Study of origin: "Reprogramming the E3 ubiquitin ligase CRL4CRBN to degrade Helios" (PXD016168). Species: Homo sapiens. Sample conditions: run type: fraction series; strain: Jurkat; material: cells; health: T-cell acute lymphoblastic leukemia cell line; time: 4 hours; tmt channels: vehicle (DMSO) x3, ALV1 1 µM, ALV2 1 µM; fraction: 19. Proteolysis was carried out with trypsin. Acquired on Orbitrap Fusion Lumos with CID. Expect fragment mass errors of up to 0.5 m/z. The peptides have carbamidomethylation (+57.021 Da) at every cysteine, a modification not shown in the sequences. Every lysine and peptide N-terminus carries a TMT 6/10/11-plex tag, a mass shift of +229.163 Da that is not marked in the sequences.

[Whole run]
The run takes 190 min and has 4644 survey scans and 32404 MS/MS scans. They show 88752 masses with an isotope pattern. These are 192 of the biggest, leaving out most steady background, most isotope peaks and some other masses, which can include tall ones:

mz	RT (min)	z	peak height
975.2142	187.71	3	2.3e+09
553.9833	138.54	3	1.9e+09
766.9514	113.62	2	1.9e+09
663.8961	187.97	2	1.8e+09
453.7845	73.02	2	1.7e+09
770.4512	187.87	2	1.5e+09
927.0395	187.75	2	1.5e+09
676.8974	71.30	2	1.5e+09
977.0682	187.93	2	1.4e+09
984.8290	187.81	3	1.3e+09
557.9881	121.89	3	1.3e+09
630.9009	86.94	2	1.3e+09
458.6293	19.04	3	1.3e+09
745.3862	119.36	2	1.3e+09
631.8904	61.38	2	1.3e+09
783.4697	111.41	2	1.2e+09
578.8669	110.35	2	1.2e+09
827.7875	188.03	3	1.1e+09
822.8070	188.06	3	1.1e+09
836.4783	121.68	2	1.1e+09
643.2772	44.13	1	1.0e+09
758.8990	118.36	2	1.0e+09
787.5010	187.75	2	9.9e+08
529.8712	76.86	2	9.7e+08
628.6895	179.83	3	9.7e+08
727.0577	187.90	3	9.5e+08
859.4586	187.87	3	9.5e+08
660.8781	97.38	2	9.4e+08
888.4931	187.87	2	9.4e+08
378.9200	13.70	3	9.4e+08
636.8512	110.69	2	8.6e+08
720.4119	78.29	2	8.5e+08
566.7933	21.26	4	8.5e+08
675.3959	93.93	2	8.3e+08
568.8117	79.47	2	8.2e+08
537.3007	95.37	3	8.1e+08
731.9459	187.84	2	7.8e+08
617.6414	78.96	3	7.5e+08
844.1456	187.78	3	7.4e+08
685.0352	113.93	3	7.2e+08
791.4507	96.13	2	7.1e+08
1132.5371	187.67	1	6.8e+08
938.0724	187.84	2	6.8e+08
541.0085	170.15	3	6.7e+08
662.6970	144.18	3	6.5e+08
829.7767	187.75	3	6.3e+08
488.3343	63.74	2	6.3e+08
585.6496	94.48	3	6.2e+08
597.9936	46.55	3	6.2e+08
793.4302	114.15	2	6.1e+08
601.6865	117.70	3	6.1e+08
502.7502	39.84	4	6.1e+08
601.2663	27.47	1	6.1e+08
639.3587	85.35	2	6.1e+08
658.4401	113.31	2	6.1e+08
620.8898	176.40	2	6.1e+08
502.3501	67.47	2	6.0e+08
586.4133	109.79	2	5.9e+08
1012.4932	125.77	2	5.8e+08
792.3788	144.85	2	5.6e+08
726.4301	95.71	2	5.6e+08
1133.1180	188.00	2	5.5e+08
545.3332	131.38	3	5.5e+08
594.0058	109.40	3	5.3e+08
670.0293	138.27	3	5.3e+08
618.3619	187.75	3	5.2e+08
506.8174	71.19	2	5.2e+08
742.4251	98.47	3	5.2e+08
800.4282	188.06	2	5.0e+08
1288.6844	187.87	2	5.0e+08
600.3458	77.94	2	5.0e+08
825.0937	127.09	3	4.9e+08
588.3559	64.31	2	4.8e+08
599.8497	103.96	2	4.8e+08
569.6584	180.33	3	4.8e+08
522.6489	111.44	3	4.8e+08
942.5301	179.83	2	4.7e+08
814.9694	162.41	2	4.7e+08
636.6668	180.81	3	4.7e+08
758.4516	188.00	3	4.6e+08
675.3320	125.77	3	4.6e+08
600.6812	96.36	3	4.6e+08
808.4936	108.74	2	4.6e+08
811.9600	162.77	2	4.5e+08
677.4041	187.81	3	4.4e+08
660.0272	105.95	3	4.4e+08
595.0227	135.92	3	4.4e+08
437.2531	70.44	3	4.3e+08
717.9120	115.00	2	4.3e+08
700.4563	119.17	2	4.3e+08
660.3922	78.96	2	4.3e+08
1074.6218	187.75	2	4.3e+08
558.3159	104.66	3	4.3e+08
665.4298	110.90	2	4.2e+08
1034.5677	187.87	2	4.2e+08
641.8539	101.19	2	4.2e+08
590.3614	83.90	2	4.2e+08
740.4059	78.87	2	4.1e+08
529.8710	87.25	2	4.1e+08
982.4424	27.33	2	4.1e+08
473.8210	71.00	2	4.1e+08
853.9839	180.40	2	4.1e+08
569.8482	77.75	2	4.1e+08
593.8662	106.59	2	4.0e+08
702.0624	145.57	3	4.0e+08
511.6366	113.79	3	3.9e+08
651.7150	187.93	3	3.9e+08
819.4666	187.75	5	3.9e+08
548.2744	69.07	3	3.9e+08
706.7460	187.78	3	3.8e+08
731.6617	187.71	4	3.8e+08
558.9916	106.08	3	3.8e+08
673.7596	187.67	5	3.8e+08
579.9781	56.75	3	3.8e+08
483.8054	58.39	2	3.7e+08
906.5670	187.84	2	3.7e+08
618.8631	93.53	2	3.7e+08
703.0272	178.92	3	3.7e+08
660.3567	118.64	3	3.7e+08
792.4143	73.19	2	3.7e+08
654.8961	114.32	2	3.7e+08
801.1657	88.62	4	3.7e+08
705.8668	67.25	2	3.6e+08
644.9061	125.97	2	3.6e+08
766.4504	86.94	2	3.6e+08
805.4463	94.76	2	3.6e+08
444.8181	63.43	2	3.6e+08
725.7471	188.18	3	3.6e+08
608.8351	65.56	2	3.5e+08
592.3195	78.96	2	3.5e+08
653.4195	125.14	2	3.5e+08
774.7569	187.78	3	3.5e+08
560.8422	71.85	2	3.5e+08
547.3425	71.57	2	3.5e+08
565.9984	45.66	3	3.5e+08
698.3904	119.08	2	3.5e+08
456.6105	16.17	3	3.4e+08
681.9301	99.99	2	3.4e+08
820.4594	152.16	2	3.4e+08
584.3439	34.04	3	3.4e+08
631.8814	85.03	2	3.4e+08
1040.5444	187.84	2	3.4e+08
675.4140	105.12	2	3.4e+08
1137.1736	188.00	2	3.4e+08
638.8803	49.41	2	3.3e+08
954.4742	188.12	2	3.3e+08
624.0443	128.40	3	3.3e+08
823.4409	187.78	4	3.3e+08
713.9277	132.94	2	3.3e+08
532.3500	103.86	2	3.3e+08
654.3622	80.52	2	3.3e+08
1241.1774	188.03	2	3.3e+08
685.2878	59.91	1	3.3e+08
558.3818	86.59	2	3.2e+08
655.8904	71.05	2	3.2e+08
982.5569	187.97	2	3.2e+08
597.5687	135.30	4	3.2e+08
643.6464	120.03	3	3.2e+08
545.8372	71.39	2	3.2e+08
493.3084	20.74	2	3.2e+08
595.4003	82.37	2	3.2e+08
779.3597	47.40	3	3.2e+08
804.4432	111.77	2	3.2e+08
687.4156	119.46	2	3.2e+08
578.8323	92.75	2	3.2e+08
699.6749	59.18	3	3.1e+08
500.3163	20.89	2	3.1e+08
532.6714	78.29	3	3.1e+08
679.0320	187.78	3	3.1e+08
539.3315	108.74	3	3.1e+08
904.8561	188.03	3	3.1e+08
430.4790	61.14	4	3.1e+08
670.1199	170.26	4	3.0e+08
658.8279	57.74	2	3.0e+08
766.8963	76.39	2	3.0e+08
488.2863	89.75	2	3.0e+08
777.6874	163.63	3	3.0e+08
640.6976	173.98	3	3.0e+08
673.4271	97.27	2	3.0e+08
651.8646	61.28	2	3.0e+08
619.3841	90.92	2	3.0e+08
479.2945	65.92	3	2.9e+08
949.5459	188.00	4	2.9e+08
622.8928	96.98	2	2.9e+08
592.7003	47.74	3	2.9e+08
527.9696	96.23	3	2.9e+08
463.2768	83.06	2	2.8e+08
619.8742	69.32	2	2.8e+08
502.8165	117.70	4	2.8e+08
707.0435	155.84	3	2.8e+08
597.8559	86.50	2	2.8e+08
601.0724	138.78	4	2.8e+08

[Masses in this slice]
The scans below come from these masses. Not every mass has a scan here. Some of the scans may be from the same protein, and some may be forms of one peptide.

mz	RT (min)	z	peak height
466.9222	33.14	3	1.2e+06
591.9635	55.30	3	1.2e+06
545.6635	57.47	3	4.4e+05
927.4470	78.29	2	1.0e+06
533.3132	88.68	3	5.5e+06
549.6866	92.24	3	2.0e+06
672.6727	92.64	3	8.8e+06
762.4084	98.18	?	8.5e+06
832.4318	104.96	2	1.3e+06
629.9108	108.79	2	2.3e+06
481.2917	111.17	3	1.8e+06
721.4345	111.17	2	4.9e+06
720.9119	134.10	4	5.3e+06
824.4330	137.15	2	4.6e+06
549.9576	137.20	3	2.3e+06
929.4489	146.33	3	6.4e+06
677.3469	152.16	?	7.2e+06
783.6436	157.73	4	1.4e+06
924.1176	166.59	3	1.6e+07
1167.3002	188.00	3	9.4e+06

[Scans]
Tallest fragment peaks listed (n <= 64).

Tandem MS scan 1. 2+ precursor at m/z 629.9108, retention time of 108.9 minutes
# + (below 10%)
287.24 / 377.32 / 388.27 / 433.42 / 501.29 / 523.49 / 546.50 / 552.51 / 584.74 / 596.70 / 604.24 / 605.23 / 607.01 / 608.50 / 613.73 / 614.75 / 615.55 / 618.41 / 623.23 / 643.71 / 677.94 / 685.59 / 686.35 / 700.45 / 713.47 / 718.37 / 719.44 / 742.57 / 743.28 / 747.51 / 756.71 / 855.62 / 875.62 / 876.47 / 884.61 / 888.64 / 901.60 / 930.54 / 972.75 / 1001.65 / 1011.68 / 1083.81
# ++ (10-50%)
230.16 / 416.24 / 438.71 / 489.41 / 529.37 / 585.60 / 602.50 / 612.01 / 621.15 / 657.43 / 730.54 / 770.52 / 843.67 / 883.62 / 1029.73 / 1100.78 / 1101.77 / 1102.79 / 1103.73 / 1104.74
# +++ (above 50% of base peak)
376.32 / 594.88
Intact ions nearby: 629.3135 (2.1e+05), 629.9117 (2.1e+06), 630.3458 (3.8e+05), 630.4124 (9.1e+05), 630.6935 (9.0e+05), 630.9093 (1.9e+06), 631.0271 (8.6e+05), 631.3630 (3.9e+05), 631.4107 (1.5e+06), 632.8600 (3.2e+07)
Matched peaks: {"y1": 376.32, "y2": 489.41, "y3": 602.50, "y4": 730.54, "y5": 843.67, "y6": 972.75, "b1": 287.24, "b2": 416.24, "b3": 529.37, "b4": 657.43, "b5": 770.52, "b6": 883.62, "y4-17": 713.47, "a2": 388.27, "a3": 501.29, "a6": 855.62, "precursor-18^2": 621.15, "y1 iso1": 377.32, "b6 iso1": 884.61}
Assignment: GELQLIK, confident, 99%
From: DNA polymerase epsilon catalytic subunit A (POLE, Q07864)

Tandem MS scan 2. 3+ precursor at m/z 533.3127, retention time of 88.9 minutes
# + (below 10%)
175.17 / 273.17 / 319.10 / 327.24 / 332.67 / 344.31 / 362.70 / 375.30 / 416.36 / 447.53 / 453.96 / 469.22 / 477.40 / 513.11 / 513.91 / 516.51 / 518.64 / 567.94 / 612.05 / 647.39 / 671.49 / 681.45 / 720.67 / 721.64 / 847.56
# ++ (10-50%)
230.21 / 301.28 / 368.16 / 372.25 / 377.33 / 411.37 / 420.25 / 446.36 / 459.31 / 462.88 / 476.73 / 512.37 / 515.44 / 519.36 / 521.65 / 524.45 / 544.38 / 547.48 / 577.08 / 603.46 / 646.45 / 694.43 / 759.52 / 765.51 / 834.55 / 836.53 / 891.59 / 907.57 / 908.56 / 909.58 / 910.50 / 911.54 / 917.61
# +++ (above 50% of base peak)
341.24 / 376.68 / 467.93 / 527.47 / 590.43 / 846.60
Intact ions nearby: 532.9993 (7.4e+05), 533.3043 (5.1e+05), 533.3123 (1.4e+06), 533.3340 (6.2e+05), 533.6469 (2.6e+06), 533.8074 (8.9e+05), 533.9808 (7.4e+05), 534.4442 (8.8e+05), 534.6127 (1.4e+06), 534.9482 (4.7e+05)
Matched peaks: {"y1": 175.17, "y3": 375.30, "y4": 446.36, "y6": 646.45, "y7": 759.52, "y8": 846.60, "y9": 917.61, "y9^2": 459.31, "b3": 544.38, "b4": 681.45, "b4^2": 341.24, "b5^2": 376.68, "b6^2": 420.25, "b7^2": 476.73, "b9^2": 577.08, "b6-18^2": 411.37, "b7-18^2": 467.93, "b8-18^2": 524.45, "b9-18^2": 567.94, "b10-18^2": 603.46, "precursor-18^3": 527.47, "y6 iso1": 647.39, "y8 iso1": 847.56}
Assignment: SINHASLISALSR, confident, 99%
From: Exportin-6 (XPO6, Q96QU8)

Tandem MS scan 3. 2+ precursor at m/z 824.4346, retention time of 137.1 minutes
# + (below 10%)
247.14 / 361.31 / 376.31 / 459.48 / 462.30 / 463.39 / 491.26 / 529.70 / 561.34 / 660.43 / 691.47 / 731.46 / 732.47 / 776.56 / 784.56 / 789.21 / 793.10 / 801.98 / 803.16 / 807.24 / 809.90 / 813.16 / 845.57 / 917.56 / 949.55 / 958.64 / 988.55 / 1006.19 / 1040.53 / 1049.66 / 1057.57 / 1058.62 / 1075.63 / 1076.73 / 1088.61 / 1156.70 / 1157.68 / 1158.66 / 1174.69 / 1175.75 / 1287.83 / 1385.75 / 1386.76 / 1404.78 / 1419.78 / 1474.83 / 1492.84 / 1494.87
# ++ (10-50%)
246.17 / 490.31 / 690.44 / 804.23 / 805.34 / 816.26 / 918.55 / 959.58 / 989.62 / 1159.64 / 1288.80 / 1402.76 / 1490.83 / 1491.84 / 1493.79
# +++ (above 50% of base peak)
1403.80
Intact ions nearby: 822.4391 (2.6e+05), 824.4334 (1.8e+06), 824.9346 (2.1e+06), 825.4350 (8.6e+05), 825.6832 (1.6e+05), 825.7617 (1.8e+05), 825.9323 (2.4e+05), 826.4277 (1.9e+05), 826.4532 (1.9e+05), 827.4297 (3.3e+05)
Matched peaks: {"y2": 246.17, "y6": 660.43, "y7": 731.46, "y9": 958.64, "y11": 1158.66, "b2": 490.31, "b3": 561.34, "b4": 690.44, "b5": 804.23, "b6": 917.56, "b7": 988.55, "b8": 1075.63, "b9": 1174.69, "b11": 1402.76, "b8-18": 1057.57, "b8-17": 1058.62, "b9-18": 1156.70, "b9-17": 1157.68, "b11-17": 1385.75, "a2": 462.30, "a5": 776.56, "b1 or y3": 361.31, "precursor-17^2": 816.26, "b4 iso1": 691.47}
Assignment: MEAENLASVIDAR, confident, 99%
From: U3 small nucleolar RNA-associated protein 25 homolog (UTP25, Q68CQ4)

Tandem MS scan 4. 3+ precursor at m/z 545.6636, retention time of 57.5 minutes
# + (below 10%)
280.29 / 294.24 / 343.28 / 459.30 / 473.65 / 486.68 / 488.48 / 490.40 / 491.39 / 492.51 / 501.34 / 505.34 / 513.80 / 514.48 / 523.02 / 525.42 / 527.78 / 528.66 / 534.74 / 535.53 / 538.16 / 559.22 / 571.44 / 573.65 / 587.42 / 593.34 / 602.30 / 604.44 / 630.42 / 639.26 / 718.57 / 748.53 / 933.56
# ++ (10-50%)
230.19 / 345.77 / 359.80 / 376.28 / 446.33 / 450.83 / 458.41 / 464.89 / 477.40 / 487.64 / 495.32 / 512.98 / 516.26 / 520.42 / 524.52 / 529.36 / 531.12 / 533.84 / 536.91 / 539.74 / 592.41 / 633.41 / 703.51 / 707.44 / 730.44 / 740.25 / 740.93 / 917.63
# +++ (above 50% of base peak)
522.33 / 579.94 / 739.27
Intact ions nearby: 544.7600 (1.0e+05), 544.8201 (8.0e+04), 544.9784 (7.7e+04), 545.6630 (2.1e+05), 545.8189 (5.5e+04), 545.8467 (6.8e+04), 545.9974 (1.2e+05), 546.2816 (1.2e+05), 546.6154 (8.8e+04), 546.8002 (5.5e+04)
Matched peaks: {"y1": 376.28, "y2": 477.40, "y3": 592.41, "y4": 707.44, "y6": 917.63, "b1": 587.42, "b1^2": 294.24, "b2": 718.57, "b2^2": 359.80, "b4^2": 464.89, "b5^2": 522.33, "b6^2": 579.94, "b7^2": 630.42, "precursor-18^3": 539.74, "y3 iso1": 593.34}
Assignment: KMPLDDTK, confident, 99%
From: Exportin-6 (XPO6, Q96QU8)

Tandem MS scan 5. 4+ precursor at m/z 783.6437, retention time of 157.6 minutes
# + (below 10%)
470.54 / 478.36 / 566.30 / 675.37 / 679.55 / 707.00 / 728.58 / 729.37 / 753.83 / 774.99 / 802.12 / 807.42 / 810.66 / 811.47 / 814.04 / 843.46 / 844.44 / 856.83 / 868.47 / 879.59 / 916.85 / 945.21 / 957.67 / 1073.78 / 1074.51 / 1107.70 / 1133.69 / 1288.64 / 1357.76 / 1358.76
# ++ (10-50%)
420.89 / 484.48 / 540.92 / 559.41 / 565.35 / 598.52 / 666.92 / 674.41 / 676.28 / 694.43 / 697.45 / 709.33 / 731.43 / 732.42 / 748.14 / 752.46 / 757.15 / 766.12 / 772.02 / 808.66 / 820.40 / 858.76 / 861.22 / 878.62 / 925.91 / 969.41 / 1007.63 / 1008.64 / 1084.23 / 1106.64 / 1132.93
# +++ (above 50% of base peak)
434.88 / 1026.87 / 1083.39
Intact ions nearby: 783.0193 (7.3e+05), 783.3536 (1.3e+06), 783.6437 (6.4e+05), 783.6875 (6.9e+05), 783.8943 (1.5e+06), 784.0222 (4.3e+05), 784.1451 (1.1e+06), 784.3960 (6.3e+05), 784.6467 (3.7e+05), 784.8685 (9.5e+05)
Matched peaks: {"y4": 478.36, "y5": 565.35, "y6": 694.43, "y7": 807.42, "y8": 878.62, "y9": 1007.63, "y10": 1106.64, "y13": 1357.76, "y13^2": 679.55, "y15^2": 810.66, "y16^2": 861.22, "y17^2": 925.91, "y18^2": 969.41, "y19^2": 1026.87, "y20^2": 1083.39, "y21^2": 1132.93, "y23^3": 820.40, "y24^3": 858.76, "b3": 559.41, "b4": 674.41, "b5": 731.43, "b6": 868.47, "b6^2": 434.88, "b7^2": 484.48, "b9^2": 598.52, "b12^2": 757.15, "b16^2": 945.21, "b17^3": 676.28, "b18^3": 709.33, "b8^2 or y15^3": 540.92, "b4 iso1": 675.37, "b5 iso1": 732.42, "y8 iso1": 879.59, "y9 iso1": 1008.64, "y10 iso1": 1107.70, "y13 iso1": 1358.76}
Assignment: LTDDGHVLDSETYVGGHVEALESGVFR, confident, 99%
From: DNA polymerase epsilon catalytic subunit A (POLE, Q07864)

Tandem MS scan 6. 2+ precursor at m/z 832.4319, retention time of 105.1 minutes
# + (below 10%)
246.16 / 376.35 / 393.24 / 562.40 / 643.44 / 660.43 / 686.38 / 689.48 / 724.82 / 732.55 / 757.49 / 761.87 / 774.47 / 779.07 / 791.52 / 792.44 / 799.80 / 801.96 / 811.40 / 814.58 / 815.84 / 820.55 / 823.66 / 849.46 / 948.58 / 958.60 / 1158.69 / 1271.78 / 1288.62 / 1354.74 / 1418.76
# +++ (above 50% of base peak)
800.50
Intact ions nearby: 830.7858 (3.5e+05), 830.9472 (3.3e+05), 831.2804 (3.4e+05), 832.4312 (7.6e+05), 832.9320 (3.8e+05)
Matched peaks: {"y2": 246.16, "b11": 1418.76, "precursor-18^2": 823.66}
Assignment: M(+15.99)EAENLASVIDAR, fairly confident, 90%
From: U3 small nucleolar RNA-associated protein 25 homolog (UTP25, Q68CQ4)

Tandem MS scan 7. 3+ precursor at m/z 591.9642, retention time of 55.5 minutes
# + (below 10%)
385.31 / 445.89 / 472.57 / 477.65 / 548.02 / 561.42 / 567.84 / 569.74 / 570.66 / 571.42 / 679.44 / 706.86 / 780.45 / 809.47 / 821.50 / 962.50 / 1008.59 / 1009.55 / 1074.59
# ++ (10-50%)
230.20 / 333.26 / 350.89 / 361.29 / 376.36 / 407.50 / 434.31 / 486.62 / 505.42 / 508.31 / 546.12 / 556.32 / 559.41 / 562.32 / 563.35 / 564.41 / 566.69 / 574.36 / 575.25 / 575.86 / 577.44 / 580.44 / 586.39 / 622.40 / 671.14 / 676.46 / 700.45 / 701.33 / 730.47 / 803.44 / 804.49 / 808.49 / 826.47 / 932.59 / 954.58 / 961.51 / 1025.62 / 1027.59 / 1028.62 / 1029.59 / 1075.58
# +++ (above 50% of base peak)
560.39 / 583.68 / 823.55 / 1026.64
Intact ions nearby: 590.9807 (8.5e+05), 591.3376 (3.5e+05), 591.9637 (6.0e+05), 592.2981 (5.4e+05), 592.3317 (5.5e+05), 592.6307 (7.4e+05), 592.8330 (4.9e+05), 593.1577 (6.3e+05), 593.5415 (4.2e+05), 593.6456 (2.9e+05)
Matched peaks: {"y4": 434.31, "y6": 700.45, "y6^2": 350.89, "y7^2": 407.50, "y9^2": 486.62, "b5": 803.44, "b6^2": 445.89, "b7": 961.51, "b8": 1074.59, "b10^2": 671.14}
Assignment: CGQLDSALHEATSR, fairly confident, 90%
From: M-phase phosphoprotein 9 (MPHOSPH9, Q99550)

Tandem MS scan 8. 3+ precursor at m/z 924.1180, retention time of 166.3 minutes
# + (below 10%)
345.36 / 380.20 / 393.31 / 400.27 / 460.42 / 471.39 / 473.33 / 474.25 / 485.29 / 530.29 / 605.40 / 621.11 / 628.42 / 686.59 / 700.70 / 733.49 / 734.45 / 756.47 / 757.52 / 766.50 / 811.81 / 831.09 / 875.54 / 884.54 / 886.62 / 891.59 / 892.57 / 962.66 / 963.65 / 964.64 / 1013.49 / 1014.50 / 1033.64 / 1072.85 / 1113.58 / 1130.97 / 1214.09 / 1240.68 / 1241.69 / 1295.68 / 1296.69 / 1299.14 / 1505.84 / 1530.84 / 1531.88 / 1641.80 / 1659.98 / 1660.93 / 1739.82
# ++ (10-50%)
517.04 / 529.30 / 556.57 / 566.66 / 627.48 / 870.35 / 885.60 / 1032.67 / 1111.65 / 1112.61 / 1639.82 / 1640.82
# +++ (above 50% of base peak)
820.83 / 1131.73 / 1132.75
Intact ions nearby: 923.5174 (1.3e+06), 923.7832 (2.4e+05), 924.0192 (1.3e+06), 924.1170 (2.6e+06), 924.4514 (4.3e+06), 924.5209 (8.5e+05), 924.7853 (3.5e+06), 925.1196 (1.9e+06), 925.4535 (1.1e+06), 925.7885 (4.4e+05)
Matched peaks: {"y3": 345.36, "y7": 627.48, "y8": 756.47, "y9": 885.60, "y11": 1111.65, "y11^2": 556.57, "y12": 1240.68, "y17": 1639.82, "y17^2": 820.83, "b1": 393.31, "b3": 605.40, "b4": 733.49, "b5^2": 460.42, "b6": 1032.67, "b6^2": 517.04, "b7": 1131.73, "b7^2": 566.66, "b12": 1530.84, "b13": 1659.98, "a5": 891.59, "y18^2 or b14-18^2": 870.35, "y7 iso1": 628.42, "y8 iso1": 757.52, "y9 iso1": 886.62, "b6 iso1": 1033.64, "y11 iso1": 1112.61, "b7 iso1": 1132.75, "y12 iso1": 1241.69, "b12 iso1": 1531.88, "y17 iso1": 1640.82, "b13 iso1": 1660.93}
Assignment: YPDQWIVPGGGMEPEEEPGGAAVR, confident, 99%
From: Diphosphoinositol polyphosphate phosphohydrolase 2 (NUDT4, Q9NZJ9) (or a close relative)

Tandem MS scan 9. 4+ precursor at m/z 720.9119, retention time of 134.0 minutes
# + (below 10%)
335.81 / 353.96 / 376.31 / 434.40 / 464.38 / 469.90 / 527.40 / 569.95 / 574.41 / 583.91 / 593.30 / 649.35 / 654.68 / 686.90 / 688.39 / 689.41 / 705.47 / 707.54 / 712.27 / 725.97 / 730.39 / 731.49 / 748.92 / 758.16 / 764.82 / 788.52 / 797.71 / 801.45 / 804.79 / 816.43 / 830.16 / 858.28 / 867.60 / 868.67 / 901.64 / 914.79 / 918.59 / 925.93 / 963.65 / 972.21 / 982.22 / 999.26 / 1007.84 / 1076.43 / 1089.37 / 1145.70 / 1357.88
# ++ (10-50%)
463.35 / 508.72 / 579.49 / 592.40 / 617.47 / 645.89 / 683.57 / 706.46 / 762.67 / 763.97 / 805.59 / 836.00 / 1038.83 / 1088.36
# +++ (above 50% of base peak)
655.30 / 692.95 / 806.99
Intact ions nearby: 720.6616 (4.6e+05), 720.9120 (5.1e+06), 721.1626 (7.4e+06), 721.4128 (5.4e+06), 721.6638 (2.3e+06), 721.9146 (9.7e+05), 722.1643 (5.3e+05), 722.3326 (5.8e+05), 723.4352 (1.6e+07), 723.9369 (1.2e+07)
Matched peaks: {"y1": 376.31, "y2": 463.35, "y3": 592.40, "y4": 706.46, "y5": 805.59, "y6": 918.59, "y8": 1145.70, "y10": 1357.88, "y11^2": 858.28, "y12^2": 914.79, "y13^2": 972.21, "y14^2": 1007.84, "y15^2": 1076.43, "b3": 617.47, "b4": 730.39, "b5^2": 434.40, "b6^2": 469.90, "b7^2": 527.40, "b8^2": 583.91, "b9^2": 762.67, "b9^3": 508.72, "b11^2": 868.67, "b11^3": 579.49, "b13^2": 982.22, "b13^3": 655.30, "b14^2": 1038.83, "b14^3": 692.95, "b15^2": 1088.36, "b16^3": 763.97, "b17^3": 806.99, "b18^3": 836.00, "y3-18": 574.41, "y4-17": 689.41, "y5-17": 788.52, "y2 iso1": 464.38, "y3 iso1": 593.30, "y4 iso1": 707.54, "b4 iso1": 731.49}
Assignment: CNILHADIKPDNILVNESK, confident, 99%
From: Serine/threonine-protein kinase PRP4 homolog (PRP4K, Q13523)

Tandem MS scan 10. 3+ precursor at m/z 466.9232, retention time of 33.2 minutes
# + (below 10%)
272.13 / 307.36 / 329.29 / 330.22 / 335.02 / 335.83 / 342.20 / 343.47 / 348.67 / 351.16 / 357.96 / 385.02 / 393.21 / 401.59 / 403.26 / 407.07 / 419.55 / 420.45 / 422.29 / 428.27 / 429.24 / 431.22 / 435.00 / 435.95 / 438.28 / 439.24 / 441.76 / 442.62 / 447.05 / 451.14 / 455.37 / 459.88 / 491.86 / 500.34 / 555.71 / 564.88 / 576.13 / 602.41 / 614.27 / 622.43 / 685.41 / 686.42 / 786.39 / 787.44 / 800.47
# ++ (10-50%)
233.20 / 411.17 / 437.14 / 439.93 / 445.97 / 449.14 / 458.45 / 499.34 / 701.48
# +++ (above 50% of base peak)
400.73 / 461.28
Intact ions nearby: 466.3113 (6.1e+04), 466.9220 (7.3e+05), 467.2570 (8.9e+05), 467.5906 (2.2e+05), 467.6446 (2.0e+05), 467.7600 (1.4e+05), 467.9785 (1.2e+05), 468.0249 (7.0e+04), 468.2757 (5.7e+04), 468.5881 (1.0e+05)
Matched peaks: {"y2": 272.13, "y4": 499.34, "y5": 685.41, "b1": 329.29, "b3^2": 307.36, "b4^2": 357.96, "y7-18^2": 458.45, "b5-18^2": 441.76, "precursor-18^3": 461.28}
Assignment: VHM(+15.99)TWVQPR, confident, 98%
From: 26S proteasome non-ATPase regulatory subunit 13 (PSMD13, Q9UNM6)

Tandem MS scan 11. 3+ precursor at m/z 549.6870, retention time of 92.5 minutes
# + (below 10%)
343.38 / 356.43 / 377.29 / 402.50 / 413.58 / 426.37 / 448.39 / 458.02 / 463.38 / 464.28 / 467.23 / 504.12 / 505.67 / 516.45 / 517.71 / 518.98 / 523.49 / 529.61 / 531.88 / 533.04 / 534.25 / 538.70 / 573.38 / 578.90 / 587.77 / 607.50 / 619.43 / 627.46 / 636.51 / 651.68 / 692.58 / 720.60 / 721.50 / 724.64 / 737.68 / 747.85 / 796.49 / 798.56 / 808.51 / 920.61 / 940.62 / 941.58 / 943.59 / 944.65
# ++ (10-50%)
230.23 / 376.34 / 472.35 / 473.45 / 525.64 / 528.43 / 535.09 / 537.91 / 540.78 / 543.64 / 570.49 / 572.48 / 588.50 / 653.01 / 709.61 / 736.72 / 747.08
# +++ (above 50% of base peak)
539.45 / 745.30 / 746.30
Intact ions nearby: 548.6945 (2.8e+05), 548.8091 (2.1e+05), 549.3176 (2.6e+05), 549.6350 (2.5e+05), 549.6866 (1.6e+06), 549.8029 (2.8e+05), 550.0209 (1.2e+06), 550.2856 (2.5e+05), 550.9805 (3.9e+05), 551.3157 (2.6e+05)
Matched peaks: {"y1": 376.34, "y3": 570.49, "y4^2": 464.28, "y5^2": 537.91, "y7^2": 653.01, "b1": 343.38, "b2": 472.35, "b4": 720.60, "b5^2": 539.45, "b7^2": 636.51, "y1 iso1": 377.29, "b4 iso1": 721.50}
Assignment: LETFKPPK, confident, 99%
From: U3 small nucleolar RNA-associated protein 25 homolog (UTP25, Q68CQ4)

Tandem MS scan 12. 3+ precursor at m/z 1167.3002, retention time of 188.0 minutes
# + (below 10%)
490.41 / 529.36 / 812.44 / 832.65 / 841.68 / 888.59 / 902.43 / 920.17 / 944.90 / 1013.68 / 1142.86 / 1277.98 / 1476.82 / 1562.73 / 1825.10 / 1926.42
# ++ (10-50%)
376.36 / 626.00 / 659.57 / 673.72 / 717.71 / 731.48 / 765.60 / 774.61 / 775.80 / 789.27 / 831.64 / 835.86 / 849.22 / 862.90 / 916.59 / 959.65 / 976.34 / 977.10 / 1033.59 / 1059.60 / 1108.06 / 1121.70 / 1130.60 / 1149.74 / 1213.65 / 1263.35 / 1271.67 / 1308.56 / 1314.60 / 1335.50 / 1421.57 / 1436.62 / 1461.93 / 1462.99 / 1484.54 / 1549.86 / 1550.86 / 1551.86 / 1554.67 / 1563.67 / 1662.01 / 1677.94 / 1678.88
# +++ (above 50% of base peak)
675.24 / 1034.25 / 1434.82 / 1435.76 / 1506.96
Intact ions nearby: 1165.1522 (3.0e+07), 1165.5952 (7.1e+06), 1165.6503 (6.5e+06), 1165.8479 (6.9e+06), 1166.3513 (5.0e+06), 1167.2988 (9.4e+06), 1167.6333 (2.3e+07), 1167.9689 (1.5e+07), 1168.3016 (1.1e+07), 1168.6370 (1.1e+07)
Matched peaks: {"y1": 376.36, "y4": 659.57, "y5": 774.61, "y6": 831.64, "y7": 959.65, "y11": 1434.82, "y12": 1549.86, "y13": 1677.94, "b2": 529.36, "b7": 1121.70, "b9^2": 675.24, "b10": 1461.93, "b10^2": 731.48, "b11^2": 789.27, "b12^2": 862.90, "b14^2": 976.34, "b15^2": 1033.59, "b20^2": 1335.50, "b22^2": 1421.57, "y8-17": 1013.68, "y6 iso1": 832.65, "y11 iso1": 1435.76, "b10 iso1": 1462.99, "y12 iso1": 1550.86, "y13 iso1": 1678.88}
Assignment: LWHQLTLQVLDFVQDPCFAQGDGLIK, confident, 99%
From: 26S proteasome non-ATPase regulatory subunit 13 (PSMD13, Q9UNM6)

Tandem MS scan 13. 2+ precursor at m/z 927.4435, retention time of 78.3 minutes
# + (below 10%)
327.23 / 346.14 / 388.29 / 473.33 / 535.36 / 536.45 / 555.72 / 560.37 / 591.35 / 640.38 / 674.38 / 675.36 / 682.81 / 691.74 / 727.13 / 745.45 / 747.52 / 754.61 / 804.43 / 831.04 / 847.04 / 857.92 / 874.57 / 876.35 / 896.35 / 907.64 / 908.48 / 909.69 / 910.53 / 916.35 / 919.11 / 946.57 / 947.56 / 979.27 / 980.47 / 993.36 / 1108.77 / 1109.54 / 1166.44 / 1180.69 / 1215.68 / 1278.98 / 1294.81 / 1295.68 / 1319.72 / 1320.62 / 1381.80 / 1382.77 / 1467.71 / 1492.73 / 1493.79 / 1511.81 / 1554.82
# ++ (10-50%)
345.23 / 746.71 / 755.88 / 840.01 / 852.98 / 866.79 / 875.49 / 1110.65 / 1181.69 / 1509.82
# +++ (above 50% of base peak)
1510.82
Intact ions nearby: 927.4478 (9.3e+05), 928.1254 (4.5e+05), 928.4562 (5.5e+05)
Matched peaks: {"y4": 345.23, "y5": 473.33, "y6": 560.37, "y7": 674.38, "y8": 745.45, "y9": 908.48, "y13": 1319.72, "b2": 388.29, "b3": 535.36, "b6": 875.49, "b7": 946.57, "b8": 1109.54, "b9": 1180.69, "b10": 1294.81, "b11": 1381.80, "b12": 1509.82, "y4-18": 327.23, "b12-17": 1492.73, "b3 iso1": 536.45, "b6 iso1": 876.35, "b7 iso1": 947.56, "b12-17 iso1": 1493.79}
Assignment: ASFPDQAYANSQPAAS, confident, 99%
From: Signaling threshold-regulating transmembrane adapter 1 (SIT1, Q9Y3P8)

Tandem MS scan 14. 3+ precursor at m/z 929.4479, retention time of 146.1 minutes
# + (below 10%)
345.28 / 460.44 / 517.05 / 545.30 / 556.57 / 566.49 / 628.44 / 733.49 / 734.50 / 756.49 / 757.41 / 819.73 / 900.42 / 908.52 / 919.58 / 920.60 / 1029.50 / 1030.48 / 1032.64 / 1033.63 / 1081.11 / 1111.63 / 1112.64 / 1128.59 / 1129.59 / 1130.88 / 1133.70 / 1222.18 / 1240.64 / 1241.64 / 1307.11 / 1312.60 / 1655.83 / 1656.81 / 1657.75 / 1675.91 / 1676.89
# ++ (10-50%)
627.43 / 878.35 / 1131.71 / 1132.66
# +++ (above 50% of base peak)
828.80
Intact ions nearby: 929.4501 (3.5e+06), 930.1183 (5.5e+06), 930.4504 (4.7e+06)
Against scan 8, the neutral mass is about 15.99 Da heavier. Recurring here: scan 8's b7, b7^2, y3, y7, y8, y11, y11^2 and y12. Moved by the same mass, divided by the ion's charge: scan 8's b13 to 1675.91, y17 to 1655.83, y17^2 to 828.80.
Matched peaks: {"y3": 345.28, "y7": 627.43, "y8": 756.49, "y11": 1111.63, "y11^2": 556.57, "y12": 1240.64, "y17": 1655.83, "y17^2": 828.80, "b4": 733.49, "b5": 919.58, "b5^2": 460.44, "b6": 1032.64, "b6^2": 517.05, "b7": 1131.71, "b7^2": 566.49, "b13": 1675.91, "y18^2 or b14-18^2": 878.35, "y7 iso1": 628.44, "b4 iso1": 734.50, "y8 iso1": 757.41, "b5 iso1": 920.60, "b6 iso1": 1033.63, "y11 iso1": 1112.64, "b7 iso1": 1132.66, "y12 iso1": 1241.64, "y17 iso1": 1656.81}
Assignment: YPDQWIVPGGGM(+15.99)EPEEEPGGAAVR, fairly confident, 90%
From: Diphosphoinositol polyphosphate phosphohydrolase 2 (NUDT4, Q9NZJ9) (or a close relative)

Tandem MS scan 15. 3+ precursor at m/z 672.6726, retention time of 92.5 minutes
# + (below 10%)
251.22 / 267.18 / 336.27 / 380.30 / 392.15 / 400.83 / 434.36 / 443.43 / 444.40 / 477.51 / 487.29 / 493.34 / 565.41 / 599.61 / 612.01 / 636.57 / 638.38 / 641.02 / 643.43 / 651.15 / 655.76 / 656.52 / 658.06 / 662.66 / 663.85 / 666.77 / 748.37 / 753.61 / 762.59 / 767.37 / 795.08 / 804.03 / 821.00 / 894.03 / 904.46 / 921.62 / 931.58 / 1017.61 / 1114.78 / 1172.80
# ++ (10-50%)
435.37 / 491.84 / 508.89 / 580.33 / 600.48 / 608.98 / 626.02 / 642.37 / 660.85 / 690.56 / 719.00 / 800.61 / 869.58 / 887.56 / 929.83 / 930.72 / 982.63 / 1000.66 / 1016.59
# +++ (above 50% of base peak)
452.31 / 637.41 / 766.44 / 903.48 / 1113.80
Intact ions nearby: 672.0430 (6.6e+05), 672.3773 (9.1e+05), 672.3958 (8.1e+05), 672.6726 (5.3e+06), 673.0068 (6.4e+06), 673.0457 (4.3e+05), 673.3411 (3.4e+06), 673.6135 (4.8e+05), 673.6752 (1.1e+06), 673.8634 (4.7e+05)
Matched peaks: {"y4": 493.34, "y5": 580.33, "y6": 637.41, "y7": 766.44, "y8": 903.48, "y8^2": 452.31, "y9": 1016.59, "y9^2": 508.89, "y10^2": 565.41, "y11^2": 608.98, "b2": 487.29, "b3": 600.48, "b4^2": 336.27, "b5": 800.61, "b6": 887.56, "b7": 1000.66, "b8": 1113.80, "b9^2": 626.02, "b10^2": 690.56, "b11^2": 719.00, "b12^2": 762.59, "b15^2": 921.62, "y7-18": 748.37, "b6-18": 869.58, "b7-18": 982.63, "b12-18^2": 753.61, "b13-18^2": 804.03, "y6 iso1": 638.38, "y7 iso1": 767.37, "y8 iso1": 904.46, "y9 iso1": 1017.61, "b8 iso1": 1114.78}
Assignment: EQLAESILHEGSTGCR, confident, 99%
From: Exportin-6 (XPO6, Q96QU8)

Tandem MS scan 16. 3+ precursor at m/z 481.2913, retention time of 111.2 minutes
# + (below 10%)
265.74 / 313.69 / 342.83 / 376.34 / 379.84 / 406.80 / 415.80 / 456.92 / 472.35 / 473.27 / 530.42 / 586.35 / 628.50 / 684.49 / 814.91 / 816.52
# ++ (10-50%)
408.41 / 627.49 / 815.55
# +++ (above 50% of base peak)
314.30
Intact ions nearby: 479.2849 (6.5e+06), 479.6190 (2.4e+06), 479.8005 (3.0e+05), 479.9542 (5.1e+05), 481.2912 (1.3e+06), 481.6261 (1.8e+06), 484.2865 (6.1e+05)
Matched peaks: {"y1": 376.34, "y3": 530.42, "y3^2": 265.74, "y4": 627.49, "y4^2": 314.30, "y5^2": 379.84, "b4": 684.49, "b4^2": 342.83, "b5": 815.55, "b5^2": 408.41, "b6^2": 456.92, "y4 iso1": 628.50, "b5 iso1": 816.52}
Assignment: INNLMPPGK, confident, 99%
From: Arginine-hydroxylase NDUFAF5, mitochondrial (NDUFAF5, Q5TEU4)

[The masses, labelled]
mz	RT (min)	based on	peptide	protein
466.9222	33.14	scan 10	VHM(+15.99)TWVQPR	PSMD13
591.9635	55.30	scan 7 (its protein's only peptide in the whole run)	CGQLDSALHEATSR	MPHOSPH9 (rests on one peptide)
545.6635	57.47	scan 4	KMPLDDTK	XPO6
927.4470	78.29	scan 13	ASFPDQAYANSQPAAS	SIT1
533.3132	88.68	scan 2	SINHASLISALSR	XPO6
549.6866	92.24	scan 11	LETFKPPK	UTP25
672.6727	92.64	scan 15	EQLAESILHEGSTGCR	XPO6
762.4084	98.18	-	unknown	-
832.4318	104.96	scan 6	M(+15.99)EAENLASVIDAR	UTP25
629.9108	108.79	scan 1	GELQLIK	POLE
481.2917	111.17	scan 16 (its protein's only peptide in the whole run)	INNLMPPGK	NDUFAF5 (rests on one peptide)
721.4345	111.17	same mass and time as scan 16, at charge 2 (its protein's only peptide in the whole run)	INNLMPPGK	NDUFAF5 (rests on one peptide)
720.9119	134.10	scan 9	CNILHADIKPDNILVNESK	PRP4K
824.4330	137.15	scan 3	MEAENLASVIDAR	UTP25
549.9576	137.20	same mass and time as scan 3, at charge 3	MEAENLASVIDAR	UTP25
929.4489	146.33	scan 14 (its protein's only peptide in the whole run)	YPDQWIVPGGGM(+15.99)EPEEEPGGAAVR	NUDT4 (or a close relative) (rests on one peptide)
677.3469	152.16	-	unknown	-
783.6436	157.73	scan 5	LTDDGHVLDSETYVGGHVEALESGVFR	POLE
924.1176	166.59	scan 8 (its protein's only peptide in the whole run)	YPDQWIVPGGGMEPEEEPGGAAVR	NUDT4 (or a close relative) (rests on one peptide)
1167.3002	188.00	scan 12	LWHQLTLQVLDFVQDPCFAQGDGLIK	PSMD13

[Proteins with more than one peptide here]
- Scans 1 and 5: 2 peptides of DNA polymerase epsilon catalytic subunit A (POLE, Q07864). These scans cover residues 527-553 and 977-983 of its 2286 residues.
- Scans 2, 4 and 15: 3 peptides of Exportin-6 (XPO6, Q96QU8). These scans cover residues 748-760, 775-782 and 872-887 of its 1125 residues.
- Scans 3, 6 and 11: 2 peptides of U3 small nucleolar RNA-associated protein 25 homolog (UTP25, Q68CQ4). These scans cover residues 233-240 and 582-594 of its 756 residues.
- Scans 10 and 12: 2 peptides of 26S proteasome non-ATPase regulatory subunit 13 (PSMD13, Q9UNM6). These scans cover residues 33-58 and 331-339 of its 376 residues.